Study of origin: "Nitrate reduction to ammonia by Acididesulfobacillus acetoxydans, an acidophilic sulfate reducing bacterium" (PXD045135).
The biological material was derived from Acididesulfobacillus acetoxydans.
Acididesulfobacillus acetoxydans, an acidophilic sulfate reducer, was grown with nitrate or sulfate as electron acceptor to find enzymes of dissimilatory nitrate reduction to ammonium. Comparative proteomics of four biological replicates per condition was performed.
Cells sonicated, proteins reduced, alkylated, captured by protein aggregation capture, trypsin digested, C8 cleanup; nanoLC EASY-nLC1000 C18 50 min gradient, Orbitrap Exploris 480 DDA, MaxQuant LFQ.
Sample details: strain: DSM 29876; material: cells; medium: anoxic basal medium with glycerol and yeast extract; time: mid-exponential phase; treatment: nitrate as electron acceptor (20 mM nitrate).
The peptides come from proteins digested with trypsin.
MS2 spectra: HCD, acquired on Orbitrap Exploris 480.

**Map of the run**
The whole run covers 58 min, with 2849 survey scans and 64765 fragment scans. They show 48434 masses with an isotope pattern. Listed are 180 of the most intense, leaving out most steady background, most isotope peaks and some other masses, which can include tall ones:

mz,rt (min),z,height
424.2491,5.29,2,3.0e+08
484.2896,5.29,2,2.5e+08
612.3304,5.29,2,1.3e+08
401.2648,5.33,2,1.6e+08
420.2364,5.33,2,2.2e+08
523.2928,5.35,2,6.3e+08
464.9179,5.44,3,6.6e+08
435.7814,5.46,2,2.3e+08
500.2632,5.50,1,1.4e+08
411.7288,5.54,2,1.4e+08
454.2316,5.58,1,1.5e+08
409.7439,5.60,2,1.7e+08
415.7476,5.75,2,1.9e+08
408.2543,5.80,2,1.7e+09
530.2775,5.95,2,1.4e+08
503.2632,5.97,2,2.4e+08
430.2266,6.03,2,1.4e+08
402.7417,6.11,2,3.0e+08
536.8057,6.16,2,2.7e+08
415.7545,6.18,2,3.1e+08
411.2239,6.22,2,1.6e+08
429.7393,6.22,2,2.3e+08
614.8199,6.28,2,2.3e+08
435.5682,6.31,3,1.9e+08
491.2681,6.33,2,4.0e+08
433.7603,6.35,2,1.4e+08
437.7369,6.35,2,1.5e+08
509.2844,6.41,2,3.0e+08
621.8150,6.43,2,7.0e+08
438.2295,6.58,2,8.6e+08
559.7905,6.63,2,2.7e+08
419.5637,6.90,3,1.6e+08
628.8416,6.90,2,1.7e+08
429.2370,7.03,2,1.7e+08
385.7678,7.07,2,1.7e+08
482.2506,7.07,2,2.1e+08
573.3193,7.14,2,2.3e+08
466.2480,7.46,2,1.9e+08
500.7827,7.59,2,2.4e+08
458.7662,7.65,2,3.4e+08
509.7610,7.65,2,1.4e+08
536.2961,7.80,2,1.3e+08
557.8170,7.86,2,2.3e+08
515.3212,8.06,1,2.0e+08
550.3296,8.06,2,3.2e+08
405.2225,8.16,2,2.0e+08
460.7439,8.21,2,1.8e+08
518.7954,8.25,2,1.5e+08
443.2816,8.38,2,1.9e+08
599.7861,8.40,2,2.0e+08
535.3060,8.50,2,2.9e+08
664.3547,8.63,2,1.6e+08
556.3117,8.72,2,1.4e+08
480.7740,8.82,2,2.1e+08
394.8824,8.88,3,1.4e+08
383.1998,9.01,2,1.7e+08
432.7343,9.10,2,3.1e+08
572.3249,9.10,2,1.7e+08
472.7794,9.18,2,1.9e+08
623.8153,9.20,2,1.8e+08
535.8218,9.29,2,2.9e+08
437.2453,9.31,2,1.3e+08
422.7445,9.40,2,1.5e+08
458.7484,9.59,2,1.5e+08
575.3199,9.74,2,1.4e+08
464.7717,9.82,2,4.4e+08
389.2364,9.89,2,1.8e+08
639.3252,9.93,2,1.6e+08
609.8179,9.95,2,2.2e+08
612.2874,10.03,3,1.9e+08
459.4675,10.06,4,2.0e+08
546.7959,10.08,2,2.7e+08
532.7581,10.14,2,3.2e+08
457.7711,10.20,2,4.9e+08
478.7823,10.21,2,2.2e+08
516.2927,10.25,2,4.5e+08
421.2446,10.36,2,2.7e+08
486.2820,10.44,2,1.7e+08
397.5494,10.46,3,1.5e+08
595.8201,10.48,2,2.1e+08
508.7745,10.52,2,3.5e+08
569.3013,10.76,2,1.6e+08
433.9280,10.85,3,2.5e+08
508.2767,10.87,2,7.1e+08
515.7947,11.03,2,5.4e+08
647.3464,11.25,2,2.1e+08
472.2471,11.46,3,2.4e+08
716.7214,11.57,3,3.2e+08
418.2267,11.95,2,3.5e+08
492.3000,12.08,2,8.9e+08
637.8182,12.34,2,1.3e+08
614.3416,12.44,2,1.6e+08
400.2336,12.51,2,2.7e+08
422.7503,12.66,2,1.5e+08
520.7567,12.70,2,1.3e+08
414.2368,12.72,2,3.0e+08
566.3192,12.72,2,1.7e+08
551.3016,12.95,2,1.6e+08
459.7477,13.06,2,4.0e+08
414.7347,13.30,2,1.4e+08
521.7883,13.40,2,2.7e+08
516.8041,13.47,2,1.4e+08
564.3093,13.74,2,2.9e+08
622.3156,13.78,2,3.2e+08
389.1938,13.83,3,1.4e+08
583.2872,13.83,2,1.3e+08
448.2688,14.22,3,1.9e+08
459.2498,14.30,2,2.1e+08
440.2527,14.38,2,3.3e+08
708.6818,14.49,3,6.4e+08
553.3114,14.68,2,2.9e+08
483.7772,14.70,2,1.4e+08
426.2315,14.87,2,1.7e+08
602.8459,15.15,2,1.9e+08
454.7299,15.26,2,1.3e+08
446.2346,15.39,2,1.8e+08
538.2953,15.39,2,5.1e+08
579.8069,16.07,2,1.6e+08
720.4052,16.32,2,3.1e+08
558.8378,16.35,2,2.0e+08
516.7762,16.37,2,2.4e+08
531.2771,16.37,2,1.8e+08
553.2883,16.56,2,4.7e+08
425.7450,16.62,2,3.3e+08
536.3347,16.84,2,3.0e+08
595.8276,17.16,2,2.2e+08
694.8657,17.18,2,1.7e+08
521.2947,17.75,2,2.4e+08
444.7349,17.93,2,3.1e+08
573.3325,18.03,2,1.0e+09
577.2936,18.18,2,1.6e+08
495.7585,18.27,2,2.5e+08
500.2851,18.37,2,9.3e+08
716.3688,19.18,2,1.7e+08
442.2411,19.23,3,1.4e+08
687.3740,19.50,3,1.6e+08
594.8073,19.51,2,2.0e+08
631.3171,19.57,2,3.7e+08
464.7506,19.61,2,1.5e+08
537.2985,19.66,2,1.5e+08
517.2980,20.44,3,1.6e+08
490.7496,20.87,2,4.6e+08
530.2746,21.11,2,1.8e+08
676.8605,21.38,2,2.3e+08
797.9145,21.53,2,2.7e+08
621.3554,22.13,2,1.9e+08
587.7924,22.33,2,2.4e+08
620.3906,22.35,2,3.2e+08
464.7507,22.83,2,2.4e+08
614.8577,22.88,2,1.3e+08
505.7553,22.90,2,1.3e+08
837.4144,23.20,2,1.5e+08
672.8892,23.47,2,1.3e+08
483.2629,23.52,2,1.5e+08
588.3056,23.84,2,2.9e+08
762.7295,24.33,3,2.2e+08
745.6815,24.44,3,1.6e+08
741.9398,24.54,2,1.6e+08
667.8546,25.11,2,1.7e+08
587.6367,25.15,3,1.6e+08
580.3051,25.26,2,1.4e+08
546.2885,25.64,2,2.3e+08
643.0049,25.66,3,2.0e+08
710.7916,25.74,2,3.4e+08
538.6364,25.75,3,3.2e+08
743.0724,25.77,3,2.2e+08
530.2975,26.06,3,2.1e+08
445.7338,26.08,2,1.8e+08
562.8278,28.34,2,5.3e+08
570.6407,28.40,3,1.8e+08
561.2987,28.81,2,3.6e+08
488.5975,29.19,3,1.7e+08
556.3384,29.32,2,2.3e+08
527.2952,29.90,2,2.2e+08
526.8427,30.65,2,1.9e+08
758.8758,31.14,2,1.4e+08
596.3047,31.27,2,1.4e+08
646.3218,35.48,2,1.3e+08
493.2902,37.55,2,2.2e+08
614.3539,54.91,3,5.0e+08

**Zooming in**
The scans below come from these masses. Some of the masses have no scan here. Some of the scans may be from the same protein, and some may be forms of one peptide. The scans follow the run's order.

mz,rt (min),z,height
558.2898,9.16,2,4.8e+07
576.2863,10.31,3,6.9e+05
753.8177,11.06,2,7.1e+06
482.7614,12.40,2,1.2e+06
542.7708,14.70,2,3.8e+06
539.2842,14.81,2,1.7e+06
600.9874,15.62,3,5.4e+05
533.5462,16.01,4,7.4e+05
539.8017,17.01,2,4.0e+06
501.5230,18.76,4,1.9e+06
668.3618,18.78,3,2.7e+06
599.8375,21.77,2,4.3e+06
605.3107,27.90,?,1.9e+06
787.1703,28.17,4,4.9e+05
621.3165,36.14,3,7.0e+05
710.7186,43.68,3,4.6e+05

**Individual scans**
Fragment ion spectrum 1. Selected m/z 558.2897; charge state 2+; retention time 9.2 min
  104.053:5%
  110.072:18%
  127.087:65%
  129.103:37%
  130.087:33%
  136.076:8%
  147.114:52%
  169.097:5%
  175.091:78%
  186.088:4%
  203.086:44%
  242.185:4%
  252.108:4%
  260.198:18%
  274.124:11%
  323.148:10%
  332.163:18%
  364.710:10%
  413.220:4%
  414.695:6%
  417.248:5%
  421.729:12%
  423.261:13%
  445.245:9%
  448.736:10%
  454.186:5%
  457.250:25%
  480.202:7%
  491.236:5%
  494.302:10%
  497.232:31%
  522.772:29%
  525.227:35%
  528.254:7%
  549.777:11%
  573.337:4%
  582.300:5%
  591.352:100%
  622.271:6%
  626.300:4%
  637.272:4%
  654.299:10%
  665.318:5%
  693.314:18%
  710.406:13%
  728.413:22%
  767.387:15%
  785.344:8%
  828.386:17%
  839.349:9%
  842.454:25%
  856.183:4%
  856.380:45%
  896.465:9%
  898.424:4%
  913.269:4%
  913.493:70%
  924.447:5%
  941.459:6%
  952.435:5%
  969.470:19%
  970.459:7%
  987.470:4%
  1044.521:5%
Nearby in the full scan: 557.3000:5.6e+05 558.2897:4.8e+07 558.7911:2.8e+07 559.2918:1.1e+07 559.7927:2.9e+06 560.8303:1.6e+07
Rank 1: AMANHPAYLK, probability 0.99
Source protein: Alkylhydroperoxidase AhpD core domain protein (DEACI_0535, A0A8S0VW17)
Marked peaks: 104.053 = immonium M, 110.072 = immonium H, 129.103 = y1-18, 130.087 = y1-17, 136.076 = immonium Y, 147.114 = y1, 169.097 = int(PA), 175.091 = a2, 186.088 = int(AN), 203.086 = b2, 242.185 = y2-18, 252.108 = int(NH), 260.198 = y2, 274.124 = b3, 323.148 = int(ANH), 332.163 = int(PAY), 364.710 = y6(2+), 413.220 = y7-17(2+), 421.729 = y7(2+), 423.261 = y3, 445.245 = int(PAYL), 448.736 = y8-17(2+), 454.186 = int(MANH), 457.250 = y8(2+), 494.302 = y4, 497.232 = a5, 522.772 = y9(2+), 525.227 = b5, 549.777 = precursor-17(2+), 591.352 = y5, 622.271 = b6, 665.318 = a7, 693.314 = b7, 728.413 = y6, 828.386 = a8, 839.349 = b8-17, 842.454 = y7, 856.380 = b8, 896.465 = y8-17, 913.493 = y8, 952.435 = b9-17, 969.470 = b9, 1044.521 = y9

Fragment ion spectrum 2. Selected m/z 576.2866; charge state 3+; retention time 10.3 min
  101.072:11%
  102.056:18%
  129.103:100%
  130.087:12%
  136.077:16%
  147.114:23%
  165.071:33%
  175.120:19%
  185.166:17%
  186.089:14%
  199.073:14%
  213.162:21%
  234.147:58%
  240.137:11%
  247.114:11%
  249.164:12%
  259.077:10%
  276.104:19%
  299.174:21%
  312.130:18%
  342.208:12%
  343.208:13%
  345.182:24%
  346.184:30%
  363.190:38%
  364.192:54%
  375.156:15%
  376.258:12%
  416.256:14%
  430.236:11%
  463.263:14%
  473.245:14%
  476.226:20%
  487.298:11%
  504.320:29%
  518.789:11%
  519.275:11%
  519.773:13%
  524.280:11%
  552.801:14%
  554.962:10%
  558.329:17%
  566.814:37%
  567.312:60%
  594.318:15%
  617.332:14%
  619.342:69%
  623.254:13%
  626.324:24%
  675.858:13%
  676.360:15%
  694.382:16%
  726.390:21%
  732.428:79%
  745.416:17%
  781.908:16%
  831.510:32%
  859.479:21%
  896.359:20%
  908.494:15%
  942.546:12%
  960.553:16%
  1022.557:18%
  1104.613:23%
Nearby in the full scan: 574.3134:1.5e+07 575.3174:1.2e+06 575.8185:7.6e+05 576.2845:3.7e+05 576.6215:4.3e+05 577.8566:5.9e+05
Rank 1: M(ox)QTVM(ox)GSEVLDQKTK, probability 0.99
Source protein: Alkylhydroperoxidase AhpD core domain protein (DEACI_0535, A0A8S0VW17)
Marked peaks: 101.072 = immonium Q, 102.056 = immonium E, 129.103 = y1-18, 130.087 = y1-17, 147.114 = y1, 259.077 = b2-17, 276.104 = b2, 342.208 = int(EVL), 376.258 = y3, 416.256 = y7(2+), 476.226 = b4, 487.298 = y4-17, 504.320 = y4, 524.280 = y9(2+), 552.801 = y10(2+), 619.342 = y5, 623.254 = b5, 626.324 = y11(2+), 675.858 = y12(2+), 676.360 = y12(2+) M+1, 694.382 = y13-64(2+), 726.390 = y13(2+), 732.428 = y6, 781.908 = y14-17(2+), 831.510 = y7, 896.359 = b8, 942.546 = y8-18, 960.553 = y8, 1104.613 = y10

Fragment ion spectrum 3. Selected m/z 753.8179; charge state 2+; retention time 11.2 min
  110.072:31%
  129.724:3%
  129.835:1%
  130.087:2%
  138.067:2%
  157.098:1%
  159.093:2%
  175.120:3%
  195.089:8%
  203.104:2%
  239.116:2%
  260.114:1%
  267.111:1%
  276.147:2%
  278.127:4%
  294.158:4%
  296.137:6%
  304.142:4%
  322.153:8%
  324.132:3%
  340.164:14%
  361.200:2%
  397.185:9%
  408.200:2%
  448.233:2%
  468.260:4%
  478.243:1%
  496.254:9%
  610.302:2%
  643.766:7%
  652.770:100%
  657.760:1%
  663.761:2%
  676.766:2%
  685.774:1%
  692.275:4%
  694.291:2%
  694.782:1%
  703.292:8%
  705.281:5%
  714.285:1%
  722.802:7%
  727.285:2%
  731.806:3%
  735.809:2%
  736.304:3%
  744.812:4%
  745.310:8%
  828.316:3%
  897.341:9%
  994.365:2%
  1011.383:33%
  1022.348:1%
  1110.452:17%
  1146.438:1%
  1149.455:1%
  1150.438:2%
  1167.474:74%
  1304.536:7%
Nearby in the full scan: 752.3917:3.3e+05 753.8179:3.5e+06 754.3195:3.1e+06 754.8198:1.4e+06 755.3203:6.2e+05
Rank 1: no reliable match

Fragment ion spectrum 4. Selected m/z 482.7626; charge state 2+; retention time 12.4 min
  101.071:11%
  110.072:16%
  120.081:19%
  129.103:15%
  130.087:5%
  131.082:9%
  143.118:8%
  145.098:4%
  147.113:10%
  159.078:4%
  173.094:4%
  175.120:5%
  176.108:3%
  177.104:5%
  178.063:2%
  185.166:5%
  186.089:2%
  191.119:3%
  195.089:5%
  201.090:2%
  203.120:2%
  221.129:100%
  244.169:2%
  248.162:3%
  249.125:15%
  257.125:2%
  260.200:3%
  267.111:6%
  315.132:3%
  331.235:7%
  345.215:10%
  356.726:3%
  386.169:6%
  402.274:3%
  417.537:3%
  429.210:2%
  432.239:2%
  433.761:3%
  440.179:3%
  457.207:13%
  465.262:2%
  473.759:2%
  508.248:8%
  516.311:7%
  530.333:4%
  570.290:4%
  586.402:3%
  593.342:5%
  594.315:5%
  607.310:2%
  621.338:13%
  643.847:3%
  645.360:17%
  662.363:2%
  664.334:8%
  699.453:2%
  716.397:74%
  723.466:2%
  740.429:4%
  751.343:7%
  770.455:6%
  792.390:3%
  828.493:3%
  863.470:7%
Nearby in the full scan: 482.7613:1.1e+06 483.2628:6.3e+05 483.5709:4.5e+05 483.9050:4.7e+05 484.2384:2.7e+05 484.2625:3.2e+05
Rank 1: TFAENAAIK, probability 0.99
Source protein: dITP/XTP pyrophosphatase (DEACI_0113, A0A8S0XUJ2)
Marked peaks: 120.081 = immonium F, 129.103 = y1-18, 130.087 = y1-17, 147.113 = y1, 173.094 = int(AE-28), 186.089 = int(NA), 201.090 = int(AE), 221.129 = a2, 249.125 = b2, 257.125 = int(NAA), 260.200 = y2, 315.132 = int(AEN), 331.235 = y3, 386.169 = int(AENA), 402.274 = y4, 432.239 = y8(2+), 473.759 = precursor-18(2+), 516.311 = y5, 645.360 = y6, 716.397 = y7, 863.470 = y8

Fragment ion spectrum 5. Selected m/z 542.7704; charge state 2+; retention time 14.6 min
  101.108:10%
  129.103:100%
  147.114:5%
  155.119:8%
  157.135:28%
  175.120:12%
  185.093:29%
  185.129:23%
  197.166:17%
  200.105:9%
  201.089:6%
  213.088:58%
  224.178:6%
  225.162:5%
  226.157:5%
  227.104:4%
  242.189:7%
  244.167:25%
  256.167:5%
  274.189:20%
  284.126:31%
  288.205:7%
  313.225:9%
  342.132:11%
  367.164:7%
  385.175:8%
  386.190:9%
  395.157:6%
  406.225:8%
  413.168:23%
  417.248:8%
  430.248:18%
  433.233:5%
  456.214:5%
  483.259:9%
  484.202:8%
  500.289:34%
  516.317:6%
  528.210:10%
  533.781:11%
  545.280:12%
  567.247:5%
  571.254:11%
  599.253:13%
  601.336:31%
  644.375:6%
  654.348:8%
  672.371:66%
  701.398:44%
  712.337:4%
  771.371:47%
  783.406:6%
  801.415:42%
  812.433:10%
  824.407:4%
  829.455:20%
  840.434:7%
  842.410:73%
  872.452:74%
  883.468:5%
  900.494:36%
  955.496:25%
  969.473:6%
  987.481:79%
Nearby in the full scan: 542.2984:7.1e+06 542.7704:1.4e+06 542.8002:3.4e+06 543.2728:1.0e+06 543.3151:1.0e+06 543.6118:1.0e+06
Rank 1: PDAEATPEVR, probability 0.99
Source protein: Alkylhydroperoxidase AhpD core domain protein (DEACI_0535, A0A8S0VW17)
Marked peaks: 175.120 = y1, 185.093 = a2, 201.089 = int(AE), 213.088 = b2, 227.104 = int(PE), 274.189 = y2, 284.126 = b3, 385.175 = a4, 395.157 = b4-18, 413.168 = b4, 456.214 = a5, 483.259 = y4-17, 484.202 = b5, 500.289 = y4, 567.247 = b6-18, 601.336 = y5, 672.371 = y6, 783.406 = y7-18, 801.415 = y7, 872.452 = y8, 969.473 = y9-18, 987.481 = y9

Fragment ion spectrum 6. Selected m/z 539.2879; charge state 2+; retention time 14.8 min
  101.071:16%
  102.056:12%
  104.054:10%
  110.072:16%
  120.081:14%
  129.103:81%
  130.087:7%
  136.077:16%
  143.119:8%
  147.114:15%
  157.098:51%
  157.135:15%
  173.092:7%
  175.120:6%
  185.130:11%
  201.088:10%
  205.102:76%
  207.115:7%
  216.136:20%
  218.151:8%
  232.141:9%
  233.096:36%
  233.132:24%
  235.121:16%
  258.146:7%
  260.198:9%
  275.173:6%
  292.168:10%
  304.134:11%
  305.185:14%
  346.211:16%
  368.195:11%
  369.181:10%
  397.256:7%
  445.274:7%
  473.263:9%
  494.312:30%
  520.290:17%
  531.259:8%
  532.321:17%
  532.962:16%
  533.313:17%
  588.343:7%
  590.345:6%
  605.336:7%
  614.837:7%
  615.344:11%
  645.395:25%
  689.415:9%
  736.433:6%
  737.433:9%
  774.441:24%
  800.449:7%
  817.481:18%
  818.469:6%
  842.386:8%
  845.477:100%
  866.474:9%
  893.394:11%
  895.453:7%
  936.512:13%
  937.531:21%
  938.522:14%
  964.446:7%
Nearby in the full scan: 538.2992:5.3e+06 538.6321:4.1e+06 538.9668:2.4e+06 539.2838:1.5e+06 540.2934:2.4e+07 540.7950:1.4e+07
Rank 1: TMAELSVAQK, probability 0.99
Source protein: dITP/XTP pyrophosphatase (DEACI_0113, A0A8S0XUJ2)
Marked peaks: 101.071 = immonium Q, 102.056 = immonium E, 104.054 = immonium M, 129.103 = y1-18, 130.087 = y1-17, 147.114 = y1, 205.102 = a2, 233.096 = b2, 258.146 = y2-17, 275.173 = y2, 304.134 = b3, 346.211 = y3, 445.274 = y4, 645.395 = y6, 774.441 = y7, 845.477 = y8

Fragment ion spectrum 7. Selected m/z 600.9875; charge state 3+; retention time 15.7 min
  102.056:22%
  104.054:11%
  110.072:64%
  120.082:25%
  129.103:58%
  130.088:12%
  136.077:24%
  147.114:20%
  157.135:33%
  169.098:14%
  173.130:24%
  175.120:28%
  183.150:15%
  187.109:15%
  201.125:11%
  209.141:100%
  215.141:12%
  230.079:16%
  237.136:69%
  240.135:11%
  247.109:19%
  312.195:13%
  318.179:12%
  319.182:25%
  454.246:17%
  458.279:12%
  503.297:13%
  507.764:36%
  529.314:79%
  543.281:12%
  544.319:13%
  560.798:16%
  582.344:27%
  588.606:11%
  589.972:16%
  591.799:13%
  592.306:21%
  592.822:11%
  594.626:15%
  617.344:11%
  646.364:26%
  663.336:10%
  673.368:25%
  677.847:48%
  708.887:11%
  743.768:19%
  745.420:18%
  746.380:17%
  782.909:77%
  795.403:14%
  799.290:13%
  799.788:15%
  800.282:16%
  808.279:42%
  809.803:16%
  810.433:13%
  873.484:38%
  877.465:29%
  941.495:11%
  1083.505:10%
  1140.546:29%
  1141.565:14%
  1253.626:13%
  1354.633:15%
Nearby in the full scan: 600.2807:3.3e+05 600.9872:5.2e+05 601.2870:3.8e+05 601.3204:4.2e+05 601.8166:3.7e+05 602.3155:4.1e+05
Rank 1: HVPITLGSDAHEAAAVGR, probability 0.99
Source protein: Histidinol-phosphatase (DEACI_0229, A0A8S0Y090)
Marked peaks: 102.056 = immonium E, 110.072 = immonium H, 175.120 = y1, 209.141 = a2, 237.136 = b2, 312.195 = int(PIT), 544.319 = y6, 673.368 = y7, 677.847 = y14(2+), 782.909 = y16(2+), 810.433 = y8, 1083.505 = y11, 1140.546 = y12, 1253.626 = y13

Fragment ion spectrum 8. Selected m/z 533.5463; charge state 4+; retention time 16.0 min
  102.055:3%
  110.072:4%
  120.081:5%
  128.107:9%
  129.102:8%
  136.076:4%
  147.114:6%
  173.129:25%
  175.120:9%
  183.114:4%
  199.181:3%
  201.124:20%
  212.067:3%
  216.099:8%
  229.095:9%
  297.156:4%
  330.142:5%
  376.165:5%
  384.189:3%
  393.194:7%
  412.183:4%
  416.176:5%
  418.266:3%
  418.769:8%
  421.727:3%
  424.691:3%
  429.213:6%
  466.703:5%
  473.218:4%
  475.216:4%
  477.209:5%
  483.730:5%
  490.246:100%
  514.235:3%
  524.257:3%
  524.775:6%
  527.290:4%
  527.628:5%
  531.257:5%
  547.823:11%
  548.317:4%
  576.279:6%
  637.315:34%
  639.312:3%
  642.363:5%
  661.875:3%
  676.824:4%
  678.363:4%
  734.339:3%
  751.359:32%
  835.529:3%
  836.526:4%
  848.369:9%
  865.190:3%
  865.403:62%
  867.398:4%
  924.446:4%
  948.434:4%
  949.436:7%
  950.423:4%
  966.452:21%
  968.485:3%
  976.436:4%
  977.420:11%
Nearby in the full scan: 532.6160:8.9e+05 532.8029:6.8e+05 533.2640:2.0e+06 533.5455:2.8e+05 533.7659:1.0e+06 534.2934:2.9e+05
Rank 1: VATHVTEADIAEQHIGIAKK, probability 0.60; alternatively something unlisted, probability 0.40
Source protein: 4-hydroxy-2-oxovalerate aldolase (DEACI_1575, A0A8S0WFD0), if the peptide is right
Marked peaks: 102.055 = immonium E, 110.072 = immonium H, 129.102 = y1-18, 147.114 = y1, 547.823 = y10(2+), 661.875 = y12(2+), 924.446 = b9
Probable co-eluting peptide: VTNNFPSMR, charge 2, m/z 533.26; its peaks: 175.120 = y1, 201.124 = b2, 393.194 = y3, 490.246 = y4, 576.279 = b5, 637.315 = y5, 751.359 = y6, 865.403 = y7, 966.452 = y8

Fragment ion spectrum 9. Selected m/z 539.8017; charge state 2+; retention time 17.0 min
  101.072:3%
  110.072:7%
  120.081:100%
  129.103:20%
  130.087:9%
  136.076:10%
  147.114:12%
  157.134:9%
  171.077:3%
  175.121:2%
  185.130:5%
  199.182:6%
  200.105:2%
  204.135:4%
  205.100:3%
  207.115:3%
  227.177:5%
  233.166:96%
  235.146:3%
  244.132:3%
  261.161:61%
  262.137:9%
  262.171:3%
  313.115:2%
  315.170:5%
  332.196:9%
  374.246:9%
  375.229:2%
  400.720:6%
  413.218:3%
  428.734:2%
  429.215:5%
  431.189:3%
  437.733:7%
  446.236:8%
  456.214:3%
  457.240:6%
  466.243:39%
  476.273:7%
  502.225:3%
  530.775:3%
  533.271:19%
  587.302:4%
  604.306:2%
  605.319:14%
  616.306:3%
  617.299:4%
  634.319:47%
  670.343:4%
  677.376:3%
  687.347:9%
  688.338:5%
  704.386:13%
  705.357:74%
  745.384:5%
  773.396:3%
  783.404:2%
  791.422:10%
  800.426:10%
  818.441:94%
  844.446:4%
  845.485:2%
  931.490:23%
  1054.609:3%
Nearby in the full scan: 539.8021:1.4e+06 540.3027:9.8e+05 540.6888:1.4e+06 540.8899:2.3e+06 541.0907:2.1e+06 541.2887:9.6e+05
Rank 1: FLLATSNQGK, probability 0.99
Source protein: dITP/XTP pyrophosphatase (DEACI_0113, A0A8S0XUJ2)
Marked peaks: 101.072 = immonium Q, 120.081 = immonium F, 129.103 = y1-18, 130.087 = y1-17, 147.114 = y1, 157.134 = int(LA-28), 185.130 = int(LA), 199.182 = int(LL-28), 204.135 = y2, 227.177 = int(LL), 233.166 = a2, 261.161 = b2, 315.170 = y3-17, 332.196 = y3, 374.246 = b3, 400.720 = y8-18(2+), 429.215 = y4-17, 431.189 = int(TSNQ), 446.236 = y4, 533.271 = y5, 616.306 = y6-18, 634.319 = y6, 687.347 = y7-18, 705.357 = y7, 800.426 = y8-18, 818.441 = y8

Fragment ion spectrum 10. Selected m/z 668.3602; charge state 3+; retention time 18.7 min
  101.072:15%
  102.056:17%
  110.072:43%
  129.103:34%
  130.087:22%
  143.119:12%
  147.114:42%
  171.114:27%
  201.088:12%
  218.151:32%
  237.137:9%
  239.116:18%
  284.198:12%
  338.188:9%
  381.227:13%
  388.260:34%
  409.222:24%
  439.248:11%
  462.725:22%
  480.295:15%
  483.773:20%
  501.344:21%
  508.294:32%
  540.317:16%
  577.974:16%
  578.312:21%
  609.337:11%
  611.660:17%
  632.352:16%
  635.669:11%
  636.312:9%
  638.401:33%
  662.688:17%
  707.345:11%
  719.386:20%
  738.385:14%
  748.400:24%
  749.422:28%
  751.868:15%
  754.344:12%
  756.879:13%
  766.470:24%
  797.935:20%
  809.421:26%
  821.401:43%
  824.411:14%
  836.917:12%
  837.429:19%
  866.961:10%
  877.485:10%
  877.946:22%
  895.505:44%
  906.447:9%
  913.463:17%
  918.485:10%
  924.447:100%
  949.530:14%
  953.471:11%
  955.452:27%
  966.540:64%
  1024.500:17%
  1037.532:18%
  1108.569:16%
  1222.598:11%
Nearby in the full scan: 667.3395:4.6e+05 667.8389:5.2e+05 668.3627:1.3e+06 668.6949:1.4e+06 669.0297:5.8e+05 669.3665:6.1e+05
Rank 1: VATHVTEADIAEQHIGIAK, probability 0.99
Source protein: 4-hydroxy-2-oxovalerate aldolase (DEACI_1575, A0A8S0WFD0)
Marked peaks: 101.072 = immonium Q, 102.056 = immonium E, 110.072 = immonium H, 129.103 = y1-18, 130.087 = y1-17, 143.119 = a2, 147.114 = y1, 171.114 = b2, 201.088 = int(EA), 218.151 = y2, 237.137 = int(HV), 239.116 = int(TH), 284.198 = int(IGI), 381.227 = a4, 388.260 = y4, 409.222 = b4, 439.248 = y8-18(2+), 462.725 = b9(2+), 480.295 = a5, 483.773 = y9(2+), 501.344 = y5, 508.294 = b5, 540.317 = y10(2+), 577.974 = y16(3+), 578.312 = y16(3+) M+1, 609.337 = b6, 611.660 = y17(3+), 638.401 = y6, 662.688 = precursor-17(3+), 738.385 = b7, 748.400 = y14(2+), 751.868 = b14(2+), 766.470 = y7, 797.935 = y15(2+), 809.421 = b8, 836.917 = b16(2+), 877.485 = y8-18, 895.505 = y8, 906.447 = b9-18, 924.447 = b9, 966.540 = y9, 1037.532 = b10, 1108.569 = b11

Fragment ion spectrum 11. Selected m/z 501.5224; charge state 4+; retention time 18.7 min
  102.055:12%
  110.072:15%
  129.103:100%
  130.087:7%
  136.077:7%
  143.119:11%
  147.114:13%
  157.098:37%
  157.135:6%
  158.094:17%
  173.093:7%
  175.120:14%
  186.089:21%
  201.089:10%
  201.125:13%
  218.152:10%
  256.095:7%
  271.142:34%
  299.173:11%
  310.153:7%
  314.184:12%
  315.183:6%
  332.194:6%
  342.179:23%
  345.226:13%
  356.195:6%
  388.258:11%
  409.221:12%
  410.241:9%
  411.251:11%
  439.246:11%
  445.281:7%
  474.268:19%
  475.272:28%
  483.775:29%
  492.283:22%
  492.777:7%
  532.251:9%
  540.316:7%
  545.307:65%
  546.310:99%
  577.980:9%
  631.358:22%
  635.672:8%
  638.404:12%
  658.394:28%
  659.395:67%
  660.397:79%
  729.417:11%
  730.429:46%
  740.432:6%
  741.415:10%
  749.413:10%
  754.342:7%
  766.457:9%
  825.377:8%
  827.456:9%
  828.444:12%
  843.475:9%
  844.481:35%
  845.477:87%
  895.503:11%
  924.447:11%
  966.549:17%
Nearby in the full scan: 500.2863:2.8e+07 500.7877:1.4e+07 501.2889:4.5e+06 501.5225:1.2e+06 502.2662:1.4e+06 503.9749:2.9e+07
Same neutral mass as scan 10, in a different charge state and at about the same time. Recurring here: scan 10's y4, y6, y7, y8, y9, y9(2+), y10(2+) and y16(3+).
Rank 1: VATHVTEADIAEQHIGIAK, probability 0.99
Source protein: 4-hydroxy-2-oxovalerate aldolase (DEACI_1575, A0A8S0WFD0)
Marked peaks: 102.055 = immonium E, 110.072 = immonium H, 129.103 = y1-18, 130.087 = y1-17, 143.119 = a2, 147.114 = y1, 201.125 = y2-17, 218.152 = y2, 299.173 = y8(3+), 388.258 = y4, 409.221 = b4, 439.246 = y8-18(2+), 483.775 = y9(2+), 540.316 = y10(2+), 577.980 = y16(3+), 638.404 = y6, 766.457 = y7, 895.503 = y8, 924.447 = b9, 966.549 = y9
Probable co-eluting peptide: GVNALAEAVR, charge 2, m/z 500.29; its peaks: 157.098 = b2, 175.120 = y1, 271.142 = b3, 342.179 = b4, 345.226 = y3, 474.268 = y4, 545.307 = y5, 658.394 = y6, 843.475 = y8

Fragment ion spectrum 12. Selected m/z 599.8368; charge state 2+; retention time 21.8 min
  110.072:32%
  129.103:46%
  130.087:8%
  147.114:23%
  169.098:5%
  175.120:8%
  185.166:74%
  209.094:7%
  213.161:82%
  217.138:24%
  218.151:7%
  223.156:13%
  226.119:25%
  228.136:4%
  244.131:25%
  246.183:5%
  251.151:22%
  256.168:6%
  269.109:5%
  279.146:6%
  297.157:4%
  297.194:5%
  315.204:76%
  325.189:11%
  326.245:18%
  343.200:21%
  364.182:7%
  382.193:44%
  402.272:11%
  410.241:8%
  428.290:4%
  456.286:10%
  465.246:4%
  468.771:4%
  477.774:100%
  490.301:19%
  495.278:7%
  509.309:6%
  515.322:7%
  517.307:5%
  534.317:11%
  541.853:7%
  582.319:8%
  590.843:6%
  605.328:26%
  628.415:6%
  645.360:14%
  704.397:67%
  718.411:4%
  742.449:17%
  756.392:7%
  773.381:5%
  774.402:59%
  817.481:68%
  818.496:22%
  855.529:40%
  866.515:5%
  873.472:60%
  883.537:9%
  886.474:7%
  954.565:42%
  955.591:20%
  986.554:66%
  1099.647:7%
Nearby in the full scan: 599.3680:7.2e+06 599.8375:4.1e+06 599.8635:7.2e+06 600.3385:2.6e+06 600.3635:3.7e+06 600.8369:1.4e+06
Rank 1: MIHLVDTTLR, probability 0.99
Source protein: 4-hydroxy-2-oxovalerate aldolase (DEACI_1575, A0A8S0WFD0)
Marked peaks: 110.072 = immonium H, 175.120 = y1, 217.138 = a2, 364.182 = b3-18, 382.193 = b3, 465.246 = int(HLVD), 468.771 = y8-18(2+), 477.774 = y8(2+), 490.301 = y4, 495.278 = b4, 534.317 = y9(2+), 605.328 = y5, 704.397 = y6, 817.481 = y7
Probable co-eluting peptide: DKVLNISIPAK, charge 2, m/z 599.37; its peaks: 147.114 = y1, 218.151 = y2, 244.131 = b2, 315.204 = y3, 343.200 = b3, 428.290 = y4, 456.286 = b4, 515.322 = y5, 742.449 = y7, 855.529 = y8

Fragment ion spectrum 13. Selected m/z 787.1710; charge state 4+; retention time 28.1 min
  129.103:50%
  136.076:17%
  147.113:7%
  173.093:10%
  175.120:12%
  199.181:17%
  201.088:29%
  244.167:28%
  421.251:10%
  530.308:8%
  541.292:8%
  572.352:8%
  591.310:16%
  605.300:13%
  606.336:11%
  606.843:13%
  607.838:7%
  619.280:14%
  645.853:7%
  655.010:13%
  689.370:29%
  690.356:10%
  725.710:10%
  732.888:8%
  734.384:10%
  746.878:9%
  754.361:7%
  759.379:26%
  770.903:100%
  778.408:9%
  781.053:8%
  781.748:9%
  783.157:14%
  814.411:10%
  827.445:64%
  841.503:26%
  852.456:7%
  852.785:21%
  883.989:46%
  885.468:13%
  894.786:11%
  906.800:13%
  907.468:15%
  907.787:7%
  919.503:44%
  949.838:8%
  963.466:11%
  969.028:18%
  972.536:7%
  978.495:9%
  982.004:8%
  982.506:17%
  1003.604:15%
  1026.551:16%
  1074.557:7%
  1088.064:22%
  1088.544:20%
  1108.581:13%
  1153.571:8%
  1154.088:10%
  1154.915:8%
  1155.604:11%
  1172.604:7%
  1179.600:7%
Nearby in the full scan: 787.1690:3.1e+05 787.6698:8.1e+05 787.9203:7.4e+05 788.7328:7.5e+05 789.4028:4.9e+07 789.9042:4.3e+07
Rank 1: AEVKYPDKYDVALLYSSRPAQTAGVFTR, probability 0.90
Source protein: Arginine biosynthesis bifunctional protein ArgJ (argJ, A0A8S0XAR5)
Marked peaks: 136.076 = immonium Y, 173.093 = a2, 175.120 = y1, 201.088 = b2, 591.310 = b5, 605.300 = b10(2+), 619.280 = int(PDKYD), 645.853 = y12(2+), 689.370 = y13(2+), 690.356 = b12(2+), 734.384 = y7-17, 746.878 = b13(2+), 770.903 = y14(2+), 781.748 = y21(3+), 827.445 = y15(2+), 852.456 = y23(3+), 852.785 = y23(3+) M+1, 883.989 = y16(2+), 906.800 = y24(3+), 919.503 = y17(2+), 963.466 = b17-17(2+), 969.028 = y18(2+), 982.506 = y26(3+), 1026.551 = y19(2+)

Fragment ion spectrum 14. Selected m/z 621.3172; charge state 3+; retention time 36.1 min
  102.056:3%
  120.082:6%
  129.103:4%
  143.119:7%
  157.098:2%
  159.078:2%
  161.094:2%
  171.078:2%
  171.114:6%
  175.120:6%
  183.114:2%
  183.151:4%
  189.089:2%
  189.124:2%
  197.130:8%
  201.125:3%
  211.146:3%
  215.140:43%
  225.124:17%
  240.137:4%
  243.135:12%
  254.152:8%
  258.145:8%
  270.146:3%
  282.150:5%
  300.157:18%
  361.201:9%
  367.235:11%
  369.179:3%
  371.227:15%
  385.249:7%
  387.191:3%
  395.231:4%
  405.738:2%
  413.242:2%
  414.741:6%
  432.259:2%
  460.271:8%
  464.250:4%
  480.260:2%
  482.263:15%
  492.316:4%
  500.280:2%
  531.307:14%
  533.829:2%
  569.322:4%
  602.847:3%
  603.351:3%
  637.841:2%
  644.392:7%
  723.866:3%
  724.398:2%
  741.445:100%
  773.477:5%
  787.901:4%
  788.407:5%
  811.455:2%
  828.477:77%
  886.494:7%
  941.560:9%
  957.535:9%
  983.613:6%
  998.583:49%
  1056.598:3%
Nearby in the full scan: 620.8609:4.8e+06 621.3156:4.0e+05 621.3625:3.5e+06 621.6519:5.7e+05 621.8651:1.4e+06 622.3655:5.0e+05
Rank 1: STVGAGDSMVAGFLHGLSR, probability 0.90
Source protein: Tagatose-6-phosphate kinase (DEACI_0762, A0A8S0WEG8)
Marked peaks: 120.082 = immonium F, 161.094 = a2, 171.078 = b2-18, 175.120 = y1, 189.089 = b2, 270.146 = b3-18, 432.259 = y4, 569.322 = y5, 637.841 = y12(2+), 723.866 = y14(2+), 787.901 = y16(2+), 788.407 = y16(2+) M+1, 811.455 = y7-18, 886.494 = y8, 957.535 = y9, 1056.598 = y10
Probable co-eluting peptide: ELGLSPLAVWR, charge 2, m/z 620.86; its peaks: 243.135 = b2, 300.157 = b3, 361.201 = y2, 413.242 = b4, 460.271 = y3, 531.307 = y4, 644.392 = y5, 741.445 = y6, 828.477 = y7, 941.560 = y8, 998.583 = y9

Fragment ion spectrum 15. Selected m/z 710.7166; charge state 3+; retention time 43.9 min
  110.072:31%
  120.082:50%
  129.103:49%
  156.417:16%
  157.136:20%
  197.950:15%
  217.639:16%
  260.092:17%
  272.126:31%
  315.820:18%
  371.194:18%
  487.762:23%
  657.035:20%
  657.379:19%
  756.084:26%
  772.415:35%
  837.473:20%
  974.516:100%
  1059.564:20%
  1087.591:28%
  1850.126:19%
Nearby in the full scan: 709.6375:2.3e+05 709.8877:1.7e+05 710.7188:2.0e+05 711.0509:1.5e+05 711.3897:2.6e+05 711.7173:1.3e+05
Rank 1: unassigned

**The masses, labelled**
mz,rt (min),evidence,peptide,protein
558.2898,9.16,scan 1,AMANHPAYLK,Alkylhydroperoxidase AhpD core domain protein (A0A8S0VW17)
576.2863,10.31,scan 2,M(ox)QTVM(ox)GSEVLDQKTK,Alkylhydroperoxidase AhpD core domain protein (A0A8S0VW17)
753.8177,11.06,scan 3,not assigned,-
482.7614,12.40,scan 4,TFAENAAIK,dITP/XTP pyrophosphatase (A0A8S0XUJ2)
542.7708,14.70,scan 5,PDAEATPEVR,Alkylhydroperoxidase AhpD core domain protein (A0A8S0VW17)
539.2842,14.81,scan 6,TMAELSVAQK,dITP/XTP pyrophosphatase (A0A8S0XUJ2)
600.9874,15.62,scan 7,HVPITLGSDAHEAAAVGR,Histidinol-phosphatase (A0A8S0Y090)
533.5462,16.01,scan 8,VATHVTEADIAEQHIGIAKK (uncertain),"4-hydroxy-2-oxovalerate aldolase (A0A8S0WFD0), if the peptide is right"
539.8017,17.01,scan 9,FLLATSNQGK,dITP/XTP pyrophosphatase (A0A8S0XUJ2)
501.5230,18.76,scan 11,VATHVTEADIAEQHIGIAK,4-hydroxy-2-oxovalerate aldolase (A0A8S0WFD0)
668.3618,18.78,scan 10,VATHVTEADIAEQHIGIAK,4-hydroxy-2-oxovalerate aldolase (A0A8S0WFD0)
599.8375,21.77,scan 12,MIHLVDTTLR,4-hydroxy-2-oxovalerate aldolase (A0A8S0WFD0)
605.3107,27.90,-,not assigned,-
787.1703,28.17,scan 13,AEVKYPDKYDVALLYSSRPAQTAGVFTR,argJ
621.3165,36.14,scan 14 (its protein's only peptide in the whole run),STVGAGDSMVAGFLHGLSR,Tagatose-6-phosphate kinase (A0A8S0WEG8) (rests on one peptide)
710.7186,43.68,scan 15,not assigned,-

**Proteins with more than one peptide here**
- Scans 1, 2 and 5: 3 peptides of Alkylhydroperoxidase AhpD core domain protein (DEACI_0535, A0A8S0VW17). These scans cover residues 8-17, 36-45 and 51-65 of its 125 residues.
- Scans 4, 6 and 9: 3 peptides of dITP/XTP pyrophosphatase (DEACI_0113, A0A8S0XUJ2). These scans cover residues 6-15, 48-56 and 169-178 of its 205 residues.
- Scans 10, 11 and 12: 2 peptides of 4-hydroxy-2-oxovalerate aldolase (DEACI_1575, A0A8S0WFD0). These scans cover residues 6-15 and 110-128 of its 343 residues. Scan 8 may belong here too.